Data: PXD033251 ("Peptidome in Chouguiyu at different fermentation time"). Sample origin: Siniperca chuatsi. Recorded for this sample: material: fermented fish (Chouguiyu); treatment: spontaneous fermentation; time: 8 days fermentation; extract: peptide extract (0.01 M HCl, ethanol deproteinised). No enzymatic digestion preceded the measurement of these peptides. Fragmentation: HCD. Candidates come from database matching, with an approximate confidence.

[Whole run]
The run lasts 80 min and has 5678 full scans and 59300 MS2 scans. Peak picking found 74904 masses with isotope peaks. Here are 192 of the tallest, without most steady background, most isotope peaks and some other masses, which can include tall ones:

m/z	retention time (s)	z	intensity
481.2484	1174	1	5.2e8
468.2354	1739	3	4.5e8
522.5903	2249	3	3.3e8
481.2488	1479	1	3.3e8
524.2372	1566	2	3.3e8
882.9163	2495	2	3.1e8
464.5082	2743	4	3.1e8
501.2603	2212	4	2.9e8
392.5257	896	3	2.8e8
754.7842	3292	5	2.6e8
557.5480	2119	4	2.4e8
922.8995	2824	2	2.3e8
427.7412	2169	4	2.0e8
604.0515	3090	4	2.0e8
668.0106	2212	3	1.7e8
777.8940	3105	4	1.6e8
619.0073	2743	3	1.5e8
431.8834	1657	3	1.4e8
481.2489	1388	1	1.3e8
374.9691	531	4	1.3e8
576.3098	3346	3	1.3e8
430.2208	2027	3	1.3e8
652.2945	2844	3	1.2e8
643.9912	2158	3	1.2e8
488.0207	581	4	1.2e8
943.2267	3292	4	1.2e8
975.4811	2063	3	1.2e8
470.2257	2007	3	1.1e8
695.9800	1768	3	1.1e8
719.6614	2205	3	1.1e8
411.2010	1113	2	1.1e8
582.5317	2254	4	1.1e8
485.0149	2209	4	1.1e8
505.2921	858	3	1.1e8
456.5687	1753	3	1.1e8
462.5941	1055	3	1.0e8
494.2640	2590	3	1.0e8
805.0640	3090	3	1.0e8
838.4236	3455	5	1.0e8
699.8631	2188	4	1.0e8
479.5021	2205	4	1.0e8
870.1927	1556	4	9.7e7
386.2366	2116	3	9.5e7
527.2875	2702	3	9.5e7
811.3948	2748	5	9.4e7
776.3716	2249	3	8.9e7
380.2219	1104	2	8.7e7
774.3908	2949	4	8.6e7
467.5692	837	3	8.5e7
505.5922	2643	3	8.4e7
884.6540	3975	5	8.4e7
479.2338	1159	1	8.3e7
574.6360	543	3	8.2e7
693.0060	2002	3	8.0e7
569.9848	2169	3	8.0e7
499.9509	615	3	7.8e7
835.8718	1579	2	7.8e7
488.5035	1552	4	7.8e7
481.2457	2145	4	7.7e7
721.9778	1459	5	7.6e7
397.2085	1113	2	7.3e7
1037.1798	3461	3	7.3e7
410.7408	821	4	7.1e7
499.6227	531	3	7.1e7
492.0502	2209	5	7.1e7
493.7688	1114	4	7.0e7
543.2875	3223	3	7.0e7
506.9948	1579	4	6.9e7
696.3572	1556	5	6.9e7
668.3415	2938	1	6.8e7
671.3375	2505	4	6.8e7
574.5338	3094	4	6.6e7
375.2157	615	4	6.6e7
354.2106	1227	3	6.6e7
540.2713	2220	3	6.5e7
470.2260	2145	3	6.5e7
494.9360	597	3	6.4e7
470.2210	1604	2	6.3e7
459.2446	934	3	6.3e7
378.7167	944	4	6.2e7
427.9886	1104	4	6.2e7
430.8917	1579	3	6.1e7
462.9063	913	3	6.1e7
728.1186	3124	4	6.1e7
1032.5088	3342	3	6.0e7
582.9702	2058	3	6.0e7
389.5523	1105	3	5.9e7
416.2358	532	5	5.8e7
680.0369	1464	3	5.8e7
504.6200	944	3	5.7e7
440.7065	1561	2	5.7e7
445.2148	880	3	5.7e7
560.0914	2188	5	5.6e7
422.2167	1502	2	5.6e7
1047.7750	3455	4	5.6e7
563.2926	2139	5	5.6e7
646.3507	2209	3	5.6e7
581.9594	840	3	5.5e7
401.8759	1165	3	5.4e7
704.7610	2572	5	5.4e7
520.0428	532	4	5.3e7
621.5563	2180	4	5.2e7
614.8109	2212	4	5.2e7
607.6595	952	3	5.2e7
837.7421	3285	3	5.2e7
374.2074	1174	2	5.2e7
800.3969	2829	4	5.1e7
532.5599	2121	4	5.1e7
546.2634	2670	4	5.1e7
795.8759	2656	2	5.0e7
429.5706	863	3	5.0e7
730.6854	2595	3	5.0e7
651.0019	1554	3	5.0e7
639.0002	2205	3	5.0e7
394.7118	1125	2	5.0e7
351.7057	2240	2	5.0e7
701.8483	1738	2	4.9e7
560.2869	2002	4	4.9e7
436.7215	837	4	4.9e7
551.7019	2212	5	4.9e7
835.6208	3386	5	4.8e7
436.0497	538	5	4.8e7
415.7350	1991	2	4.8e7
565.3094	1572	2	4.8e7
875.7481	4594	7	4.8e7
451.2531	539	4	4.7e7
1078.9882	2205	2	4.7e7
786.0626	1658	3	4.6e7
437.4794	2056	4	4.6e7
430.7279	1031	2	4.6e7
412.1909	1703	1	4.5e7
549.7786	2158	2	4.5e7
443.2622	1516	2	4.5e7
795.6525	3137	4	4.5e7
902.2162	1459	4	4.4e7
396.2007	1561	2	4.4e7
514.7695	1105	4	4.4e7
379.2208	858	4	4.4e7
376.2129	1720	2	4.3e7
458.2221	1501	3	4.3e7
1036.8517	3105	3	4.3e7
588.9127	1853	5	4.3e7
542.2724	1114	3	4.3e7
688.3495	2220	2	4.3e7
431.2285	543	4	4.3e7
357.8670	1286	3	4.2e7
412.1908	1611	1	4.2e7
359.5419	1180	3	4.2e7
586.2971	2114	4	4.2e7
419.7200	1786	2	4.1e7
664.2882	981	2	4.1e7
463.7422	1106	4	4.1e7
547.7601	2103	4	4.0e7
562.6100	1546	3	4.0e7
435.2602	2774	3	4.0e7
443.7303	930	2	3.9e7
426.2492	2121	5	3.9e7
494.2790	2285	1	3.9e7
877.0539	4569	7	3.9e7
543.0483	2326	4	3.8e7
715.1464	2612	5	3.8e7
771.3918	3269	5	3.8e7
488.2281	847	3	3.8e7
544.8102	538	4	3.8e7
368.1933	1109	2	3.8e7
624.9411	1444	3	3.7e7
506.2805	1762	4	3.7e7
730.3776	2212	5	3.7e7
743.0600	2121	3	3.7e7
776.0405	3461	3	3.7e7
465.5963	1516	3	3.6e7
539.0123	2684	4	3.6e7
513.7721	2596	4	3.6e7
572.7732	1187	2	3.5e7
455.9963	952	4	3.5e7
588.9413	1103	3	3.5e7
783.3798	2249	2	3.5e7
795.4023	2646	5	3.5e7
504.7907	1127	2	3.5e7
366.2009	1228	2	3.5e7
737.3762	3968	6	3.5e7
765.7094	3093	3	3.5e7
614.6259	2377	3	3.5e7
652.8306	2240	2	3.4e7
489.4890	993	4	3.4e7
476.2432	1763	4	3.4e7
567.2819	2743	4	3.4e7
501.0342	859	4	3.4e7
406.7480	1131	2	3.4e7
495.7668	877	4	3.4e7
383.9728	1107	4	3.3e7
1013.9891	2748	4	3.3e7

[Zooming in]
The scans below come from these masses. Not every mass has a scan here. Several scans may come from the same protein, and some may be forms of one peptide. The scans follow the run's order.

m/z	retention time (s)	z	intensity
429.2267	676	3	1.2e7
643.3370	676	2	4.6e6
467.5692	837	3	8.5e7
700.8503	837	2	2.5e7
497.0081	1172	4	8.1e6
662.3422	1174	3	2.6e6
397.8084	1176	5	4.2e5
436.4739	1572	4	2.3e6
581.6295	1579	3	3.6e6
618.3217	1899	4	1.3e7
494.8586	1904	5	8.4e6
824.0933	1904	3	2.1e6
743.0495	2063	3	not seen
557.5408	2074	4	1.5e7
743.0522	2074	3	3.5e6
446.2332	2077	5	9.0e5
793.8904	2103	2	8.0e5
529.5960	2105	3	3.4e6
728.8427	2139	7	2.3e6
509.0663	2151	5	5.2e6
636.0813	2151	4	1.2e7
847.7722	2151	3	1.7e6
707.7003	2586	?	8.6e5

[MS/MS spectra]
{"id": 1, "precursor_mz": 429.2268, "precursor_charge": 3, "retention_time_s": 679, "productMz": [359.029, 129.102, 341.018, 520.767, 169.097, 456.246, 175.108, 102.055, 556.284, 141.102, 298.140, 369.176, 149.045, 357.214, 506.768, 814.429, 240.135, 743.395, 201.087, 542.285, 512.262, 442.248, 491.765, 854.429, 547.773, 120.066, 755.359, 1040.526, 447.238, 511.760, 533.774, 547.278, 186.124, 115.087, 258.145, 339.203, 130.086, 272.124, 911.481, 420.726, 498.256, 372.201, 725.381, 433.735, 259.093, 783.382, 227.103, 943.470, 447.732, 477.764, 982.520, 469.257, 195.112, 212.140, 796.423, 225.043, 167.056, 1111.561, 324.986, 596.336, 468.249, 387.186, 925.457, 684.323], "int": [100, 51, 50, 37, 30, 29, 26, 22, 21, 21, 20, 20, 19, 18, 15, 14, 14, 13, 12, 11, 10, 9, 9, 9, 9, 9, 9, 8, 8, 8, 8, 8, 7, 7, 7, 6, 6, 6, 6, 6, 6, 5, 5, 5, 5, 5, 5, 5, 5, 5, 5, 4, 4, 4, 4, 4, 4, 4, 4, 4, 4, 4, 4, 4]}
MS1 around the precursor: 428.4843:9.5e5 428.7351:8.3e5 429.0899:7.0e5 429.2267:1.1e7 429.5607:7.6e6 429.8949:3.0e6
Peak labels:
  175.108 y2 +VG
  258.145 b2 +KE
  357.214 b3 +V
  743.395 b6 +KEE
  372.201 b6++
  420.726 b7++ +P
  911.481 b8 +A
  456.246 b8++
  1040.526 b9 +E
  520.767 b9++
  1111.561 b10 +A
  556.284 b10++
  240.135 b2-H2O
  339.203 b3-H2O
  596.336 b5-H2O
  725.381 b6-H2O
  447.238 b8-H2O++
  447.732 b8-NH3++
  511.760 b9-H2O++
  547.278 b10-H2O++
  547.773 b10-NH3++
  272.124 AEA internal
  298.140 EPA internal
  369.176 PAEA internal
  387.186 KEE internal
  102.055 Imm-E
  512.262 b9-H2O++ isotope
Potential peptides:
1. KEVKEEPAEAVG (confident)
Protein: Troponin I (B9VJM2, Siniperca chuatsi)

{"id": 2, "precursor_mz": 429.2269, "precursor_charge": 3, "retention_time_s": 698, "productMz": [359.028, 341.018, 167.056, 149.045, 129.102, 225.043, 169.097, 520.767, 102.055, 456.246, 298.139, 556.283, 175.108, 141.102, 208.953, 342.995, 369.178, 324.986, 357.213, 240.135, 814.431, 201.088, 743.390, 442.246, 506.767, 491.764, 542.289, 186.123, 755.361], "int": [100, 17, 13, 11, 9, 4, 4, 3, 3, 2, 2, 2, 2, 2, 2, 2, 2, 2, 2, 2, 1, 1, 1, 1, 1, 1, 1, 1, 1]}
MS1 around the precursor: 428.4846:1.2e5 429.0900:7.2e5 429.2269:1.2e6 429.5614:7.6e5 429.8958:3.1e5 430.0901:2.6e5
Same precursor as scan 1 and at about the same time. Recurring here: that scan's b3, b6, b8++, b9++, b10++ and y2.
Peak labels:
  175.108 y2 +VG
  357.213 b3 +KEV
  743.390 b6 +KEE
  456.246 b8++ +PA
  520.767 b9++ +E
  556.283 b10++ +A
  240.135 b2-H2O
  102.055 Imm-E
Potential peptides:
1. KEVKEEPAEAVG (probable)
Protein: Troponin I (B9VJM2, Siniperca chuatsi)

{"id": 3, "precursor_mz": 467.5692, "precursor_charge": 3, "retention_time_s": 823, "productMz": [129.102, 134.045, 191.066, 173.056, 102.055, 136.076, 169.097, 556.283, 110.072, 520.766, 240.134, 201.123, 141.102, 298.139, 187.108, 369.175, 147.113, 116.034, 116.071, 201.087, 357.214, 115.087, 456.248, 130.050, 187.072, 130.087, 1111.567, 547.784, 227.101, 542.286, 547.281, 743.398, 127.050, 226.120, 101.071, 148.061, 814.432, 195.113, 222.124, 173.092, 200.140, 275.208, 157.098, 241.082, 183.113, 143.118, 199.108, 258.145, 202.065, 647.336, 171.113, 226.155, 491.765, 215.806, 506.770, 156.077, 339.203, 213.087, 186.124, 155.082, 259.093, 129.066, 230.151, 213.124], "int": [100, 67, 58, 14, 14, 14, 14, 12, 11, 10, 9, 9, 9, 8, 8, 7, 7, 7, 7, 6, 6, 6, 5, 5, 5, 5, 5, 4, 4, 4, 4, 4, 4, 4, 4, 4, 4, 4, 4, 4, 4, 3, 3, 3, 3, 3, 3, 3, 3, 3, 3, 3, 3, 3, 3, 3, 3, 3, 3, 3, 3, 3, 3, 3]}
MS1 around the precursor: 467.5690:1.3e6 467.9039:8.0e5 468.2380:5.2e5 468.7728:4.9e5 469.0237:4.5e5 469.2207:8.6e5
Against scan 2, this peptide measures about 115.03 Da heavier. Recurring here: that scan's b3, b6, b8++, b9++ and b10++.
Peak labels:
  134.045 y1 +D
  191.066 y2 +G
  258.145 b2 +KE
  357.214 b3 +V
  743.398 b6 +KEE
  456.248 b8++ +PA
  520.766 b9++ +E
  1111.567 b10 +A
  556.283 b10++
  116.034 y1-H2O
  173.056 y2-H2O
  240.134 b2-H2O
  339.203 b3-H2O
  547.281 b10-H2O++
  230.151 a2
  298.139 EPA internal
  369.175 PAEA internal
  102.055 Imm-E
  547.784 b10-H2O++ isotope
Potential peptides:
1. KEVKEEPAEAVGD (confident)
Protein: Troponin I (B9VJM2, Siniperca chuatsi)

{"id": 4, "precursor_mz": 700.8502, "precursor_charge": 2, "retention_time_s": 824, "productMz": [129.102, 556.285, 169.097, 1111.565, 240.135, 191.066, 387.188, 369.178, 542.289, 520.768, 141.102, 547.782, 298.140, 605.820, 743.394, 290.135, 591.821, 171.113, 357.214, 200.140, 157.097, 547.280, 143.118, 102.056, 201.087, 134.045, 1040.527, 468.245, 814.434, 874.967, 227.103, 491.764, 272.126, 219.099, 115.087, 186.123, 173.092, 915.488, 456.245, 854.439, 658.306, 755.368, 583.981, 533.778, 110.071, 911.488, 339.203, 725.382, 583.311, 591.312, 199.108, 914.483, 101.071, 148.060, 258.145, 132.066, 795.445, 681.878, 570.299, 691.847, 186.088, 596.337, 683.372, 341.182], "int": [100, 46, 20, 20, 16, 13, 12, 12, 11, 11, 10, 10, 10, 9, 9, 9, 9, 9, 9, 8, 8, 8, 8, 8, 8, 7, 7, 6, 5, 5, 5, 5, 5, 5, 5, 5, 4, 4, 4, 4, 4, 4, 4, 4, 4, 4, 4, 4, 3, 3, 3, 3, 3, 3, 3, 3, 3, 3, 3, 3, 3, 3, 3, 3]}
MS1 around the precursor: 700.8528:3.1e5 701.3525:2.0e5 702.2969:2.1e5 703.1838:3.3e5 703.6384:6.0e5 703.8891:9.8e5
The same neutral mass as scan 3, in a different charge state and at about the same time. Shared peaks include scan 3's b3, b6, b8++, b9++, b10, b10++, y1 and y2.
Peak labels:
  134.045 y1 +D
  191.066 y2 +G
  290.135 y3 +V
  658.306 y7
  258.145 b2 +KE
  357.214 b3 +V
  743.394 b6 +KEE
  911.488 b8 +PA
  456.245 b8++
  1040.527 b9 +E
  520.768 b9++
  1111.565 b10 +A
  556.285 b10++
  605.820 b11++ +V
  272.126 y3-H2O
  240.135 b2-H2O
  339.203 b3-H2O
  596.337 b5-H2O
  725.382 b6-H2O
  547.280 b10-H2O++
  691.847 precursor-H2O++
  298.140 EPA internal
  369.178 PAEA internal
  387.188 KEE internal
  468.245 PAEAV internal
  102.056 Imm-E
  547.782 b10-H2O++ isotope
Potential peptides:
1. KEVKEEPAEAVGD (confident)
Protein: Troponin I (B9VJM2, Siniperca chuatsi)

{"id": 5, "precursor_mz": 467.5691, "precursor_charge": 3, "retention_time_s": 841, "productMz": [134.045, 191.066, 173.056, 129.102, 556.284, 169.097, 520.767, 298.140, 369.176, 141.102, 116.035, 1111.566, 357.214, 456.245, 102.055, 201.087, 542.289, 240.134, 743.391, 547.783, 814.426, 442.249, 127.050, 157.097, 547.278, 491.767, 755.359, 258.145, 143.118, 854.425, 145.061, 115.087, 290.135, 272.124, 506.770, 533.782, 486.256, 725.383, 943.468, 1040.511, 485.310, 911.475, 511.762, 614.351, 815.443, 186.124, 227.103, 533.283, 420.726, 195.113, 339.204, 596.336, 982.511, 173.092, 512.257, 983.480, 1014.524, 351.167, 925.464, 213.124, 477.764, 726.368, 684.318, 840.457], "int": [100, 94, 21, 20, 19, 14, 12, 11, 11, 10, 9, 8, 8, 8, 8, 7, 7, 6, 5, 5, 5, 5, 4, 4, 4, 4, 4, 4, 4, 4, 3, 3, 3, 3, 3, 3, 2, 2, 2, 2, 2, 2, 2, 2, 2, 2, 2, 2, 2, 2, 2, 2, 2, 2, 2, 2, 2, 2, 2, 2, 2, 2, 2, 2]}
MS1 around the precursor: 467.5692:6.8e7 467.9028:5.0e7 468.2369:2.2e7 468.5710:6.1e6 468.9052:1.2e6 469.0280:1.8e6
Same precursor as scan 3 and at about the same time. The peaks in common include scan 3's b3, b6, b8++, b9++, b10, b10++, y1 and y2.
Peak labels:
  134.045 y1 +D
  191.066 y2 +G
  290.135 y3 +V
  258.145 b2 +KE
  357.214 b3 +V
  485.310 b4 +K
  614.351 b5 +E
  743.391 b6 +E
  420.726 b7++ +P
  911.475 b8 +A
  456.245 b8++
  520.767 b9++ +E
  1111.566 b10 +A
  556.284 b10++
  116.035 y1-H2O
  173.056 y2-H2O
  272.124 y3-H2O
  240.134 b2-H2O
  339.204 b3-H2O
  596.336 b5-H2O
  725.383 b6-H2O
  726.368 b6-NH3
  511.762 b9-H2O++
  512.257 b9-NH3++
  547.278 b10-H2O++
  129.102 VG-CO internal
  141.102 PA-CO internal
  157.097 VG internal
  169.097 PA internal
  173.092 AE-CO internal
  201.087 AE internal
  227.103 EP internal
  298.140 EPA internal
  369.176 PAEA internal
  486.256 EVKE internal
  102.055 Imm-E
  547.783 b10-H2O++ isotope
Potential peptides:
1. KEVKEEPAEAVGD (confident)
Protein: Troponin I (B9VJM2, Siniperca chuatsi)

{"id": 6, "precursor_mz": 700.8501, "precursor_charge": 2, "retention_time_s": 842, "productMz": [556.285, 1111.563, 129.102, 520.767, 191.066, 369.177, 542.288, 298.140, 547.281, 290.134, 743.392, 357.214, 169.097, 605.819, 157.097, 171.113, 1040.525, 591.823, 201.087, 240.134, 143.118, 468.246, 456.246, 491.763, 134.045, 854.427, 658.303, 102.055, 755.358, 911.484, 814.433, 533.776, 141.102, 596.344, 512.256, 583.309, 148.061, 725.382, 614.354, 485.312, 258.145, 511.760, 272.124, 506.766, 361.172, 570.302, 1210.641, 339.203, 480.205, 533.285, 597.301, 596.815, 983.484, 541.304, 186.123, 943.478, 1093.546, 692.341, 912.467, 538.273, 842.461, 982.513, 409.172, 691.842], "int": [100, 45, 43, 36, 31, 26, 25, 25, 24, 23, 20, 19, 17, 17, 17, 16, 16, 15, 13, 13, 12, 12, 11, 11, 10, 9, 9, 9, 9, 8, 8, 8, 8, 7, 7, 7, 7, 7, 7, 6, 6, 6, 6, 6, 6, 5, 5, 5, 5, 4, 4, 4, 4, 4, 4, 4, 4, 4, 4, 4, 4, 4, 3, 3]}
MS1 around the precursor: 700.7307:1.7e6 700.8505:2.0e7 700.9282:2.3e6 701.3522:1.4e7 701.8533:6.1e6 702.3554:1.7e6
The same neutral mass as scan 3, in a different charge state and at about the same time. Shared peaks include that scan's b3, b6, b8++, b9++, b10, b10++, y1 and y2.
Peak labels:
  134.045 y1 +D
  191.066 y2 +G
  290.134 y3 +V
  361.172 y4 +A
  658.303 y7 +PAE
  258.145 b2 +KE
  357.214 b3 +V
  485.312 b4 +K
  614.354 b5 +E
  743.392 b6 +E
  911.484 b8 +PA
  456.246 b8++
  1040.525 b9 +E
  520.767 b9++
  1111.563 b10 +A
  556.285 b10++
  1210.641 b11 +V
  605.819 b11++
  272.124 y3-H2O
  240.134 b2-H2O
  339.203 b3-H2O
  596.344 b5-H2O
  725.382 b6-H2O
  511.760 b9-H2O++
  512.256 b9-NH3++
  1093.546 b10-H2O
  547.281 b10-H2O++
  596.815 b11-H2O++
  597.301 b11-NH3++
  691.842 precursor-H2O++
  692.341 precursor-NH3++
  129.102 VG-CO internal
  141.102 PA-CO internal
  143.118 AV-CO internal
  157.097 VG internal
  169.097 PA internal
  171.113 AV internal
  201.087 AE internal
  298.140 EPA internal
  369.177 PAEA internal
  468.246 PAEAV internal
  102.055 Imm-E
Potential peptides:
1. KEVKEEPAEAVGD (confident)
Protein: Troponin I (B9VJM2, Siniperca chuatsi)

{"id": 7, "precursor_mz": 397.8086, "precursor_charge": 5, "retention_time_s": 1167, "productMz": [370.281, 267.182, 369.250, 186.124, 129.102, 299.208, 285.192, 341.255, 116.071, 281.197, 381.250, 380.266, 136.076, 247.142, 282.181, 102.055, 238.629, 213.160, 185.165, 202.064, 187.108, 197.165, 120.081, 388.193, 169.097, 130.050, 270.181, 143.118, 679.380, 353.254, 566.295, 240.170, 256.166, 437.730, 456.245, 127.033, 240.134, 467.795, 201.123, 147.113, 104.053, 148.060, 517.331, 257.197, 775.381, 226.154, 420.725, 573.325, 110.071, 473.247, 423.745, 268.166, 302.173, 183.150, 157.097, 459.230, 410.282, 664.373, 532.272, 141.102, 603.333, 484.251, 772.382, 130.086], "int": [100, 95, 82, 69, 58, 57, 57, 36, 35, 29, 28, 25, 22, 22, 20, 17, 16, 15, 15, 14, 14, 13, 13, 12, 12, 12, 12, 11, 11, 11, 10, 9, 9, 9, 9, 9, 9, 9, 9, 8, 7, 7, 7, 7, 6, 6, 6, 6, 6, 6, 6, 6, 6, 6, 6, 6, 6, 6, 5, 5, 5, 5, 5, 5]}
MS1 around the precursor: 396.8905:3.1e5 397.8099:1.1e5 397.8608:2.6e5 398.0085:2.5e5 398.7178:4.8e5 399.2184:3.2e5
Against scan 5, this peptide measures about 584.32 Da heavier. The peaks in common include that scan's b7++ and b8++. Moved by the same mass: scan 5's y2 to 775.381 (y6 here).
Peak labels:
  603.333 y4
  302.173 y4++
  775.381 y6 +GD
  388.193 y6++
  437.730 y7++ +V
  473.247 y8++ +A
  420.725 b7++
  456.245 b8++ +A
  240.134 b2-H2O
  102.055 Imm-E
Potential peptides:
1. KEVKEEPAEAVGDWRKN (probable)
Protein: Troponin I (B9VJM2, Siniperca chuatsi)

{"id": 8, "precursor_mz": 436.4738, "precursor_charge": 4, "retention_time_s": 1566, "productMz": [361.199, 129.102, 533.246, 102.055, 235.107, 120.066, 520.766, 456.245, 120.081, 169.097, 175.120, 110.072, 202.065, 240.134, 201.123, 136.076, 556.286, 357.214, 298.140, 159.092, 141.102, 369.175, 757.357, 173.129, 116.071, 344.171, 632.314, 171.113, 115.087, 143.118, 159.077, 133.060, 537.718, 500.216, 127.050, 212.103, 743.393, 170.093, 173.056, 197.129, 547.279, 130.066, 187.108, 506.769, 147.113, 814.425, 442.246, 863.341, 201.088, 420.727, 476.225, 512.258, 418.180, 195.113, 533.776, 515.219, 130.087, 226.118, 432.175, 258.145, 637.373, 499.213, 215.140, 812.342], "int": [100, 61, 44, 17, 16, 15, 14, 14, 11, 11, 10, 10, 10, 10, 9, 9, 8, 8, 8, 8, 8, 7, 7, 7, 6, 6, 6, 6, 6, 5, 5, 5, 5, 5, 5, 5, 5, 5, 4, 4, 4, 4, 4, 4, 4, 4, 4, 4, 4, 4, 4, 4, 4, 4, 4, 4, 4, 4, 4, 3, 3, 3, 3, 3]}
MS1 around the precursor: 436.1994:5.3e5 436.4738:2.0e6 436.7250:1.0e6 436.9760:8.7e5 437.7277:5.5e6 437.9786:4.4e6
Compared with scan 7, this peptide measures about 242.14 Da lighter. Shared peaks include that scan's b7++ and b8++. Moved by the same mass: that scan's y4 to 361.199 (y2 here), y6 to 533.246 (y4 here).
Peak labels:
  175.120 y1 +R
  361.199 y2 +W
  476.225 y3 +D
  533.246 y4 +G
  632.314 y5 +V
  258.145 b2 +KE
  357.214 b3 +V
  743.393 b6 +KEE
  420.727 b7++ +P
  456.245 b8++ +A
  520.766 b9++ +E
  556.286 b10++ +A
  344.171 y2-NH3
  240.134 b2-H2O
  512.258 b9-NH3++
  547.279 b10-H2O++
  141.102 PA-CO internal
  143.118 AV-CO internal
  169.097 PA internal
  171.113 AV internal
  173.056 GD internal
  201.088 AE internal
  298.140 EPA internal
  369.175 PAEA internal
  102.055 Imm-E
  159.092 Imm-W
Potential peptides:
1. KEVKEEPAEAVGDWR (confident)
Protein: Troponin I (B9VJM2, Siniperca chuatsi)

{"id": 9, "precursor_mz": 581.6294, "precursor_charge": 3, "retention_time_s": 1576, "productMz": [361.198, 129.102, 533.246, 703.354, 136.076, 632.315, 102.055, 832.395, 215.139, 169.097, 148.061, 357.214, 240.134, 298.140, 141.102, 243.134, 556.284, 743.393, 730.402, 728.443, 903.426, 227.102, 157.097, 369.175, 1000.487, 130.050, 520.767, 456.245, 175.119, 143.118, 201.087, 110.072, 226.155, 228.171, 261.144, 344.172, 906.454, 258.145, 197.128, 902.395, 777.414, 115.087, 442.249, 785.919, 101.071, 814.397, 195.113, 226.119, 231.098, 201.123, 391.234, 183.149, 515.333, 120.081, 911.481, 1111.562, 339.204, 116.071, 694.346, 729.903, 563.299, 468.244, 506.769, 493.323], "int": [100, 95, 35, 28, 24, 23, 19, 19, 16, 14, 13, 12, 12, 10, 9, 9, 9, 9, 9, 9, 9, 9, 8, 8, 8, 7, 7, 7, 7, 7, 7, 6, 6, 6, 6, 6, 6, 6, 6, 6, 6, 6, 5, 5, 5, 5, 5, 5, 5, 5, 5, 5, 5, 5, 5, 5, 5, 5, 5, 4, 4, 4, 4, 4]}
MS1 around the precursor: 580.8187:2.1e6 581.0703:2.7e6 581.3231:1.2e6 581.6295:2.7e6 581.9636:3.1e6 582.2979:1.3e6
The same neutral mass as scan 8, in a different charge state and at about the same time. Shared peaks include that scan's b6, b8++, b9++, b10++, y1, y2, y4 and y5.
Peak labels:
  175.119 y1 +R
  361.198 y2 +W
  533.246 y4 +GD
  632.315 y5 +V
  703.354 y6 +A
  832.395 y7 +E
  903.426 y8 +A
  1000.487 y9 +P
  258.145 b2 +KE
  357.214 b3 +V
  743.393 b6 +KEE
  911.481 b8 +PA
  456.245 b8++
  520.767 b9++ +E
  1111.562 b10 +A
  556.284 b10++
  344.172 y2-NH3
  240.134 b2-H2O
  339.204 b3-H2O
  129.102 VG-CO internal
  141.102 PA-CO internal
  157.097 VG internal
  169.097 PA internal
  201.087 AE internal
  227.102 EP internal
  228.171 VK internal
  298.140 EPA internal
  369.175 PAEA internal
  468.244 PAEAV internal
  102.055 Imm-E
Potential peptides:
1. KEVKEEPAEAVGDWR (confident)
Protein: Troponin I (B9VJM2, Siniperca chuatsi)

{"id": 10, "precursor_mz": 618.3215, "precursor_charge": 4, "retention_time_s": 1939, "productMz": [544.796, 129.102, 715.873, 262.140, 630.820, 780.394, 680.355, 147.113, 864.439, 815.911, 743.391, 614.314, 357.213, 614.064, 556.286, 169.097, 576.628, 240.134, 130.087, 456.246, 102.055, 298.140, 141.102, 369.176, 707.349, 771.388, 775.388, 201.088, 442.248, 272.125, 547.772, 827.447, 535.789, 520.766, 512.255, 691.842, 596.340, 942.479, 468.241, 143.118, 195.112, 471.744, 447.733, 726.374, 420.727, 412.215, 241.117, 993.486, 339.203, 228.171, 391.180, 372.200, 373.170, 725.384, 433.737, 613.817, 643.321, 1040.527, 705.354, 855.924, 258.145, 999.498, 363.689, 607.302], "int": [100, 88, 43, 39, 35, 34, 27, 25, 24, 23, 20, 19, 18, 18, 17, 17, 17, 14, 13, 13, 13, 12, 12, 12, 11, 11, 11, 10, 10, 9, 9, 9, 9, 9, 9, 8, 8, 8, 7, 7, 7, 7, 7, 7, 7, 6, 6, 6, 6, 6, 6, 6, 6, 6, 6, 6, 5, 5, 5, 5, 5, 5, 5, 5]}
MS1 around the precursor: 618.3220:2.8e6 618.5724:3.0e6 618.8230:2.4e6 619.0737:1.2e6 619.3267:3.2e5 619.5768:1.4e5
Compared with scan 7, this peptide measures about 485.25 Da heavier. Recurring here: that scan's b7++ and b8++. Moved by the same mass, divided by the ion's charge: scan 7's y4++ to 544.796 (y8++ here), y6++ to 630.820 (y10++ here), y7++ to 680.355 (y11++ here), y8++ to 715.873 (y12++ here).
Peak labels:
  147.113 y1 +K
  262.140 y2 +D
  391.180 y3 +E
  544.796 y8++
  630.820 y10++ +GD
  680.355 y11++ +V
  715.873 y12++ +A
  780.394 y13++ +E
  815.911 y14++ +A
  864.439 y15++ +P
  576.628 y15+++
  993.486 y17++ +EE
  705.354 y18+++ +K
  258.145 b2 +KE
  357.213 b3 +V
  743.391 b6 +KEE
  372.200 b6++
  420.727 b7++ +P
  456.246 b8++ +A
  1040.527 b9 +E
  520.766 b9++
  556.286 b10++ +A
  691.842 b13++ +VGD
  775.388 b20+++
  129.102 y1-H2O
  130.087 y1-NH3
  373.170 y3-H2O
  535.789 y8-H2O++
  771.388 y13-H2O++
  855.924 y15-NH3++
  240.134 b2-H2O
  241.117 b2-NH3
  339.203 b3-H2O
  596.340 b5-H2O
  725.384 b6-H2O
  726.374 b6-NH3
  363.689 b6-NH3++
  412.215 b7-NH3++
  447.733 b8-NH3++
  512.255 b9-NH3++
  547.772 b10-NH3++
  613.817 precursor-H2O++++
  614.064 precursor-NH3++++
  141.102 PA-CO internal
  169.097 PA internal
  201.088 AE internal
  228.171 VK internal
  272.125 AEA internal
  298.140 EPA internal
  369.176 PAEA internal
  468.241 PAEAV internal
  102.055 Imm-E
  614.314 precursor-NH3++++ isotope
Potential peptides:
1. KEVKEEPAEAVGDWRKNIEDK (confident)
Protein: Troponin I (B9VJM2, Siniperca chuatsi)

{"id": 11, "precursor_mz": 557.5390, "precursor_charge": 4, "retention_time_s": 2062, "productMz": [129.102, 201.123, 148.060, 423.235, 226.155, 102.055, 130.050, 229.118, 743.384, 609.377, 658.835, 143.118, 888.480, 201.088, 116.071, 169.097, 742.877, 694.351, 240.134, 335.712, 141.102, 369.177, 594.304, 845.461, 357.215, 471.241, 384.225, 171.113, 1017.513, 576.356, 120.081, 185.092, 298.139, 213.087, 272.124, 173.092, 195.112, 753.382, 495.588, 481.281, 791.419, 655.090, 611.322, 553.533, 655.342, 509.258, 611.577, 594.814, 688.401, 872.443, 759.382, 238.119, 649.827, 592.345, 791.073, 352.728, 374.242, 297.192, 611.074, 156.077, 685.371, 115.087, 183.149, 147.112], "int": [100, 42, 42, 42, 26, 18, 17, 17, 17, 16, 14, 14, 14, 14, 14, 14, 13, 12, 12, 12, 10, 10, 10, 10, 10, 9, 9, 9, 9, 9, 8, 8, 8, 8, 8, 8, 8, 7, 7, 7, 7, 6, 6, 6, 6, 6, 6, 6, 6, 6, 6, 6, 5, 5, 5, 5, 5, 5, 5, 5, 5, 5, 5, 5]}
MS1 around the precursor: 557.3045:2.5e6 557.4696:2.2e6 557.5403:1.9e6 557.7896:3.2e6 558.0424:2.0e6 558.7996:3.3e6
Against scan 7, this peptide measures about 242.12 Da heavier. Moved by the same mass, divided by the ion's charge: that scan's y4 to 845.461 (y6 here), y4++ to 423.235 (y6++ here), y6 to 1017.513 (y8 here), y6++ to 509.258 (y8++ here), y8++ to 594.304 (y10++ here).
Peak labels:
  148.060 y1 +E
  845.461 y6
  423.235 y6++
  1017.513 y8 +GD
  509.258 y8++
  594.304 y10++ +AV
  658.835 y11++ +E
  694.351 y12++ +A
  742.877 y13++ +P
  495.588 y13+++
  357.215 b3 +KEV
  743.384 b6 +KEE
  130.050 y1-H2O
  649.827 y11-H2O++
  240.134 b2-H2O
  272.124 AEA internal
  298.139 EPA internal
  369.177 PAEA internal
  102.055 Imm-E
Potential peptides:
1. KEVKEEPAEAVGDWRKNIE (probable)
Protein: Troponin I (B9VJM2, Siniperca chuatsi)

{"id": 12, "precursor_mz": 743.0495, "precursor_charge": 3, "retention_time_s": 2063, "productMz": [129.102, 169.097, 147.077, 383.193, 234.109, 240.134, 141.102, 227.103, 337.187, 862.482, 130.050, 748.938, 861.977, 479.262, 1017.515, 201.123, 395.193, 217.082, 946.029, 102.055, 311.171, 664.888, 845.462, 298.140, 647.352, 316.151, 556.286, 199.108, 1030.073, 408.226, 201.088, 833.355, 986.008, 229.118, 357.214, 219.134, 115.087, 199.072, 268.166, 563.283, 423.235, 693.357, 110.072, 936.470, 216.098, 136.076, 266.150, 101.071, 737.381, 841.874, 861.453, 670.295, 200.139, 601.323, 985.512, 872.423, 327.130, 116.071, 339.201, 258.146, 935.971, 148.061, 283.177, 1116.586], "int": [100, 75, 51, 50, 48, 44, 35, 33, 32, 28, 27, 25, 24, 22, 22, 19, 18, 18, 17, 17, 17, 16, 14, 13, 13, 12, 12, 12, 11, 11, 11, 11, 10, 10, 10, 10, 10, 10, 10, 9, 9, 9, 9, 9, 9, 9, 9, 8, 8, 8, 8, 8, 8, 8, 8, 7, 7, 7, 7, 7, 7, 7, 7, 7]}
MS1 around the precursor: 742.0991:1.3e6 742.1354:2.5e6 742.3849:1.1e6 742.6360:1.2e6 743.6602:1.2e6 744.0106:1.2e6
The same neutral mass as scan 11, in a different charge state and at about the same time. Recurring here: scan 11's b3, y1, y6, y6++ and y8.
Peak labels:
  148.061 y1 +E
  845.462 y6
  423.235 y6++
  1017.515 y8 +GD
  1116.586 y9 +V
  935.971 y16++
  985.512 y17++ +V
  258.146 b2 +KE
  357.214 b3 +V
  556.286 b10++
  130.050 y1-H2O
  240.134 b2-H2O
  339.201 b3-H2O
  737.381 precursor-NH3+++
  102.055 Imm-E
  936.470 y16++ isotope
  986.008 y17++ isotope
Potential peptides:
1. KEVKEEPAEAVGDWRKNIE (probable)
Protein: Troponin I (B9VJM2, Siniperca chuatsi)

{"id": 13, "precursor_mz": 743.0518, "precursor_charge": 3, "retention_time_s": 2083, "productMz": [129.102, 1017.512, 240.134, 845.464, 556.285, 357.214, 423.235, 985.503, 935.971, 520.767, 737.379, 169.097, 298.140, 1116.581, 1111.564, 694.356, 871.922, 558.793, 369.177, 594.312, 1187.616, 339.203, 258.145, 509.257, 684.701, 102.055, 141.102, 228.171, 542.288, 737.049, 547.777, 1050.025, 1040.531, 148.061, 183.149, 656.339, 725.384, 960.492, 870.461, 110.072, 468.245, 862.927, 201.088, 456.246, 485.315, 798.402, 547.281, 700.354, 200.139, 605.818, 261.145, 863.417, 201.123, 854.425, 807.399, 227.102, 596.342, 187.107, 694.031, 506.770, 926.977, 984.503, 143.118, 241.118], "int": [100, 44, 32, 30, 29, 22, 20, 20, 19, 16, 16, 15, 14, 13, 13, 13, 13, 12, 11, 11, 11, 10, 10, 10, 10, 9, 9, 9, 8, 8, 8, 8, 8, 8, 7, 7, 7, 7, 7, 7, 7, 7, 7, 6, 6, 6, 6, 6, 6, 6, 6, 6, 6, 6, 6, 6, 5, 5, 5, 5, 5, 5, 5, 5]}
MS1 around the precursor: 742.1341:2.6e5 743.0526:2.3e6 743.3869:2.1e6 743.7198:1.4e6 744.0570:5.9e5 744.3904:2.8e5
The same neutral mass as scan 11, at another charge and at about the same time. Shared peaks include that scan's b3, y1, y6, y6++, y8, y8++, y10++ and y12++.
Peak labels:
  148.061 y1 +E
  261.145 y2 +I
  845.464 y6
  423.235 y6++
  960.492 y7 +D
  1017.512 y8 +G
  509.257 y8++
  1116.581 y9 +V
  558.793 y9++
  1187.616 y10 +A
  594.312 y10++
  694.356 y12++ +AE
  807.399 y14++ +EP
  871.922 y15++ +E
  935.971 y16++ +K
  985.503 y17++ +V
  1050.025 y18++ +E
  700.354 y18+++
  258.145 b2 +KE
  357.214 b3 +V
  456.246 b8++
  1040.531 b9 +E
  520.767 b9++
  1111.564 b10 +A
  556.285 b10++
  605.818 b11++ +V
  862.927 b15++
  926.977 b16++ +K
  798.402 y14-H2O++
  240.134 b2-H2O
  241.118 b2-NH3
  339.203 b3-H2O
  596.342 b5-H2O
  725.384 b6-H2O
  547.281 b10-H2O++
  547.777 b10-NH3++
  854.425 b15-NH3++
  737.049 precursor-H2O+++
  737.379 precursor-NH3+++
  141.102 PA-CO internal
  169.097 PA internal
  201.088 AE internal
  227.102 EP internal
  228.171 VK internal
  298.140 EPA internal
  369.177 PAEA internal
  468.245 PAEAV internal
  102.055 Imm-E
Potential peptides:
1. KEVKEEPAEAVGDWRKNIE (confident)
Protein: Troponin I (B9VJM2, Siniperca chuatsi)

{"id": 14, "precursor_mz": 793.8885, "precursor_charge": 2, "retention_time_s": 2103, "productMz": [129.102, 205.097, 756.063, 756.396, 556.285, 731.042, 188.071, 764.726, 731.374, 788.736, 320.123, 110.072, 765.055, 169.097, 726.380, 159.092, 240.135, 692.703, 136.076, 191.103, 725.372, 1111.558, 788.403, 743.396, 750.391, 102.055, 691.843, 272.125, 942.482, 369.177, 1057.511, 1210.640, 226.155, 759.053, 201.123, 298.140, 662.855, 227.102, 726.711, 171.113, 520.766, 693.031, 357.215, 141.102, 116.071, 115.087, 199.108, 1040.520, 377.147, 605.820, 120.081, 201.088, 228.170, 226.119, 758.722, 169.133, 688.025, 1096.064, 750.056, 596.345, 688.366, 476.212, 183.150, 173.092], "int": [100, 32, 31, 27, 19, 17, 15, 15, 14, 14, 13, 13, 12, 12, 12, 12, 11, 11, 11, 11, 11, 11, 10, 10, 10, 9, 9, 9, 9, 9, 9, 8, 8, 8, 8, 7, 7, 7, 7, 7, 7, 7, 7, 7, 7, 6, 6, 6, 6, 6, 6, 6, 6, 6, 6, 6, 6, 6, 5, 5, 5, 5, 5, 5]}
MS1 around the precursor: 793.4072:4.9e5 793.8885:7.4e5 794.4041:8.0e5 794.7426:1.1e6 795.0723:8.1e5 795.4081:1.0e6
Against scan 8, this peptide measures about 156.10 Da lighter. Shared peaks include scan 8's b3, b6, b9++ and b10++. Shifted by that mass: that scan's y2 to 205.097 (y1 here), y3 to 320.123 (y2 here), y4 to 377.147 (y3 here), y5 to 476.212 (y4 here).
Peak labels:
  205.097 y1 +W
  320.123 y2 +D
  377.147 y3 +G
  476.212 y4 +V
  357.215 b3 +KEV
  743.396 b6 +KEE
  1040.520 b9 +PAE
  520.766 b9++
  1111.558 b10 +A
  556.285 b10++
  1210.640 b11 +V
  605.820 b11++
  691.843 b13++ +GD
  240.135 b2-H2O
  596.345 b5-H2O
  725.372 b6-H2O
  726.380 b6-NH3
  272.125 AEA internal
  298.140 EPA internal
  369.177 PAEA internal
  102.055 Imm-E
  159.092 Imm-W
Potential peptides:
1. KEVKEEPAEAVGDW (confident)
Protein: Troponin I (B9VJM2, Siniperca chuatsi)

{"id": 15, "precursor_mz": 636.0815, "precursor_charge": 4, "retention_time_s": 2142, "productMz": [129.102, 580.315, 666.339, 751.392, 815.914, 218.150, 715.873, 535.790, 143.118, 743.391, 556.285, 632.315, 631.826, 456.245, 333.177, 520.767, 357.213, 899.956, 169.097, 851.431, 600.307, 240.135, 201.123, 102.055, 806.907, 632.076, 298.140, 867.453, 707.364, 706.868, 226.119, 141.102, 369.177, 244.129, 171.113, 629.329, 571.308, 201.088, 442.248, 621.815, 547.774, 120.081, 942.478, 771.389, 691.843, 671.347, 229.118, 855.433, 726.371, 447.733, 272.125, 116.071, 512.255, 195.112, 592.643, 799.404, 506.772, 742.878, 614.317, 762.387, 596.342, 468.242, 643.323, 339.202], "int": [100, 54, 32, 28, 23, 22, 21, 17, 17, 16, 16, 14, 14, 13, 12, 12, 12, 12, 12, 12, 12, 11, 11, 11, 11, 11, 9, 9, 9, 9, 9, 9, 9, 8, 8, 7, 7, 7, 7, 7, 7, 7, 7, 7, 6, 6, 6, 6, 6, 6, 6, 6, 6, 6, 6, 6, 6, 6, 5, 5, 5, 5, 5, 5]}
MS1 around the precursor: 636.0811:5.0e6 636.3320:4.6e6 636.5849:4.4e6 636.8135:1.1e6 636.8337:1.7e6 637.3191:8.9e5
Compared with scan 10, this peptide measures about 71.04 Da heavier. The peaks in common include scan 10's b3, b6, b8++, b9++, b10++ and b13++. Shifted by that mass, divided by the ion's charge: that scan's y1 to 218.150 (y2 here), y2 to 333.177 (y3 here), y8++ to 580.315 (y9++ here), y10++ to 666.339 (y11++ here), y11++ to 715.873 (y12++ here).
Peak labels:
  218.150 y2 +KA
  333.177 y3 +D
  580.315 y9++
  666.339 y11++ +GD
  715.873 y12++ +V
  751.392 y13++ +A
  815.914 y14++ +E
  851.431 y15++ +A
  899.956 y16++ +P
  600.307 y16+++
  643.323 y17+++ +E
  357.213 b3 +KEV
  743.391 b6 +KEE
  456.245 b8++ +PA
  520.767 b9++ +E
  556.285 b10++ +A
  691.843 b13++ +VGD
  201.123 y2-NH3
  571.308 y9-H2O++
  706.868 y12-H2O++
  707.364 y12-NH3++
  742.878 y13-NH3++
  806.907 y14-H2O++
  240.135 b2-H2O
  339.202 b3-H2O
  596.342 b5-H2O
  726.371 b6-NH3
  447.733 b8-NH3++
  512.255 b9-NH3++
  547.774 b10-NH3++
  631.826 precursor-NH3++++
  141.102 PA-CO internal
  143.118 AV-CO internal
  169.097 PA internal
  171.113 AV internal
  201.088 AE internal
  229.118 EV internal
  244.129 DK internal
  272.125 AEA internal
  298.140 EPA internal
  369.177 PAEA internal
  468.242 PAEAV internal
  102.055 Imm-E
  632.076 precursor-NH3++++ isotope
Potential peptides:
1. KEVKEEPAEAVGDWRKNIEDKA (confident)
Protein: Troponin I (B9VJM2, Siniperca chuatsi)

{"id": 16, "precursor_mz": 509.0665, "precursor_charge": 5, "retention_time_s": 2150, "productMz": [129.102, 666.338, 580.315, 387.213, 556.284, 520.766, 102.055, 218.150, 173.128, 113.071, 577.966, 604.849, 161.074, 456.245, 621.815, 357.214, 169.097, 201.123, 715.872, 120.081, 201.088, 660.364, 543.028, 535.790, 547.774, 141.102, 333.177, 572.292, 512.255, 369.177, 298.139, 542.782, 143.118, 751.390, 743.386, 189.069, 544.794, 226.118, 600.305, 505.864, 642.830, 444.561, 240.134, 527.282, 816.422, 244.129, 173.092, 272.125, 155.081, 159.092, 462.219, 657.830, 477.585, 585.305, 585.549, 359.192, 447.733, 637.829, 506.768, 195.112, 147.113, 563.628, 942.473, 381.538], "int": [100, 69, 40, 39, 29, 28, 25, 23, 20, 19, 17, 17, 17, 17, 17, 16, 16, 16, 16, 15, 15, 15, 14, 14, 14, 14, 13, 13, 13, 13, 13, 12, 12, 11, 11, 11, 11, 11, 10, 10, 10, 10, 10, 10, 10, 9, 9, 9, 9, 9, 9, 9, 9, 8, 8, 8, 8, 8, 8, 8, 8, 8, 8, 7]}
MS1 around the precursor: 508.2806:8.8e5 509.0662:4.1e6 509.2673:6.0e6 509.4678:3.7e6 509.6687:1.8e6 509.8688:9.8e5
The same neutral mass as scan 15, in a different charge state and at about the same time. Recurring here: that scan's b10++, y2, y3, y9++, y11++, y12++, y13++ and y16+++.
Peak labels:
  218.150 y2 +KA
  333.177 y3 +D
  462.219 y4 +E
  580.315 y9++
  387.213 y9+++
  637.829 y10++ +D
  666.338 y11++ +G
  444.561 y11+++
  715.872 y12++ +V
  477.585 y12+++
  751.390 y13++ +A
  600.305 y16+++ +PAE
  357.214 b3 +KEV
  743.386 b6 +KEE
  456.245 b8++ +PA
  520.766 b9++ +E
  556.284 b10++ +A
  201.123 y2-NH3
  657.830 y11-NH3++
  240.134 b2-H2O
  447.733 b8-NH3++
  512.255 b9-NH3++
  547.774 b10-NH3++
  141.102 PA-CO internal
  169.097 PA internal
  173.092 AE-CO internal
  201.088 AE internal
  244.129 DK internal
  272.125 AEA internal
  298.139 EPA internal
  369.177 PAEA internal
  102.055 Imm-E
  159.092 Imm-W
Potential peptides:
1. KEVKEEPAEAVGDWRKNIEDKA (confident)
Protein: Troponin I (B9VJM2, Siniperca chuatsi)

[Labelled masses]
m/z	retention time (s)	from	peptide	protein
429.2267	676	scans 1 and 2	KEVKEEPAEAVG	Troponin I (B9VJM2)
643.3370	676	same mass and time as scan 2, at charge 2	KEVKEEPAEAVG	Troponin I (B9VJM2)
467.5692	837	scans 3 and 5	KEVKEEPAEAVGD	Troponin I (B9VJM2)
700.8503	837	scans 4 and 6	KEVKEEPAEAVGD	Troponin I (B9VJM2)
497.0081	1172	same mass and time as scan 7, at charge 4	KEVKEEPAEAVGDWRKN	Troponin I (B9VJM2)
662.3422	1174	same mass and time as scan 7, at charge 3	KEVKEEPAEAVGDWRKN	Troponin I (B9VJM2)
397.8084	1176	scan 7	KEVKEEPAEAVGDWRKN	Troponin I (B9VJM2)
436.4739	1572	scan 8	KEVKEEPAEAVGDWR	Troponin I (B9VJM2)
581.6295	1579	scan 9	KEVKEEPAEAVGDWR	Troponin I (B9VJM2)
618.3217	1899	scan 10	KEVKEEPAEAVGDWRKNIEDK	Troponin I (B9VJM2)
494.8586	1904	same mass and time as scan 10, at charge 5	KEVKEEPAEAVGDWRKNIEDK	Troponin I (B9VJM2)
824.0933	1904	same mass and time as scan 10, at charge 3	KEVKEEPAEAVGDWRKNIEDK	Troponin I (B9VJM2)
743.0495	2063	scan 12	KEVKEEPAEAVGDWRKNIE	Troponin I (B9VJM2)
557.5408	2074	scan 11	KEVKEEPAEAVGDWRKNIE	Troponin I (B9VJM2)
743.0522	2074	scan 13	KEVKEEPAEAVGDWRKNIE	Troponin I (B9VJM2)
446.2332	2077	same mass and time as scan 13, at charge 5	KEVKEEPAEAVGDWRKNIE	Troponin I (B9VJM2)
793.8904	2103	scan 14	KEVKEEPAEAVGDW	Troponin I (B9VJM2)
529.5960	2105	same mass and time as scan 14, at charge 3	KEVKEEPAEAVGDW	Troponin I (B9VJM2)
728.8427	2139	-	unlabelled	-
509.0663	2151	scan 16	KEVKEEPAEAVGDWRKNIEDKA	Troponin I (B9VJM2)
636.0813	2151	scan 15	KEVKEEPAEAVGDWRKNIEDKA	Troponin I (B9VJM2)
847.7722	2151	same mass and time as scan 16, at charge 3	KEVKEEPAEAVGDWRKNIEDKA	Troponin I (B9VJM2)
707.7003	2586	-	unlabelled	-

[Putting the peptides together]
- Scans 1, 2, 3, 4, 5, 6, 7, 8, 9, 10, 11, 12, 13, 14, 15 and 16: 8 peptides of Troponin I (B9VJM2, Siniperca chuatsi). These scans cover residues 141-162 of its 171 residues.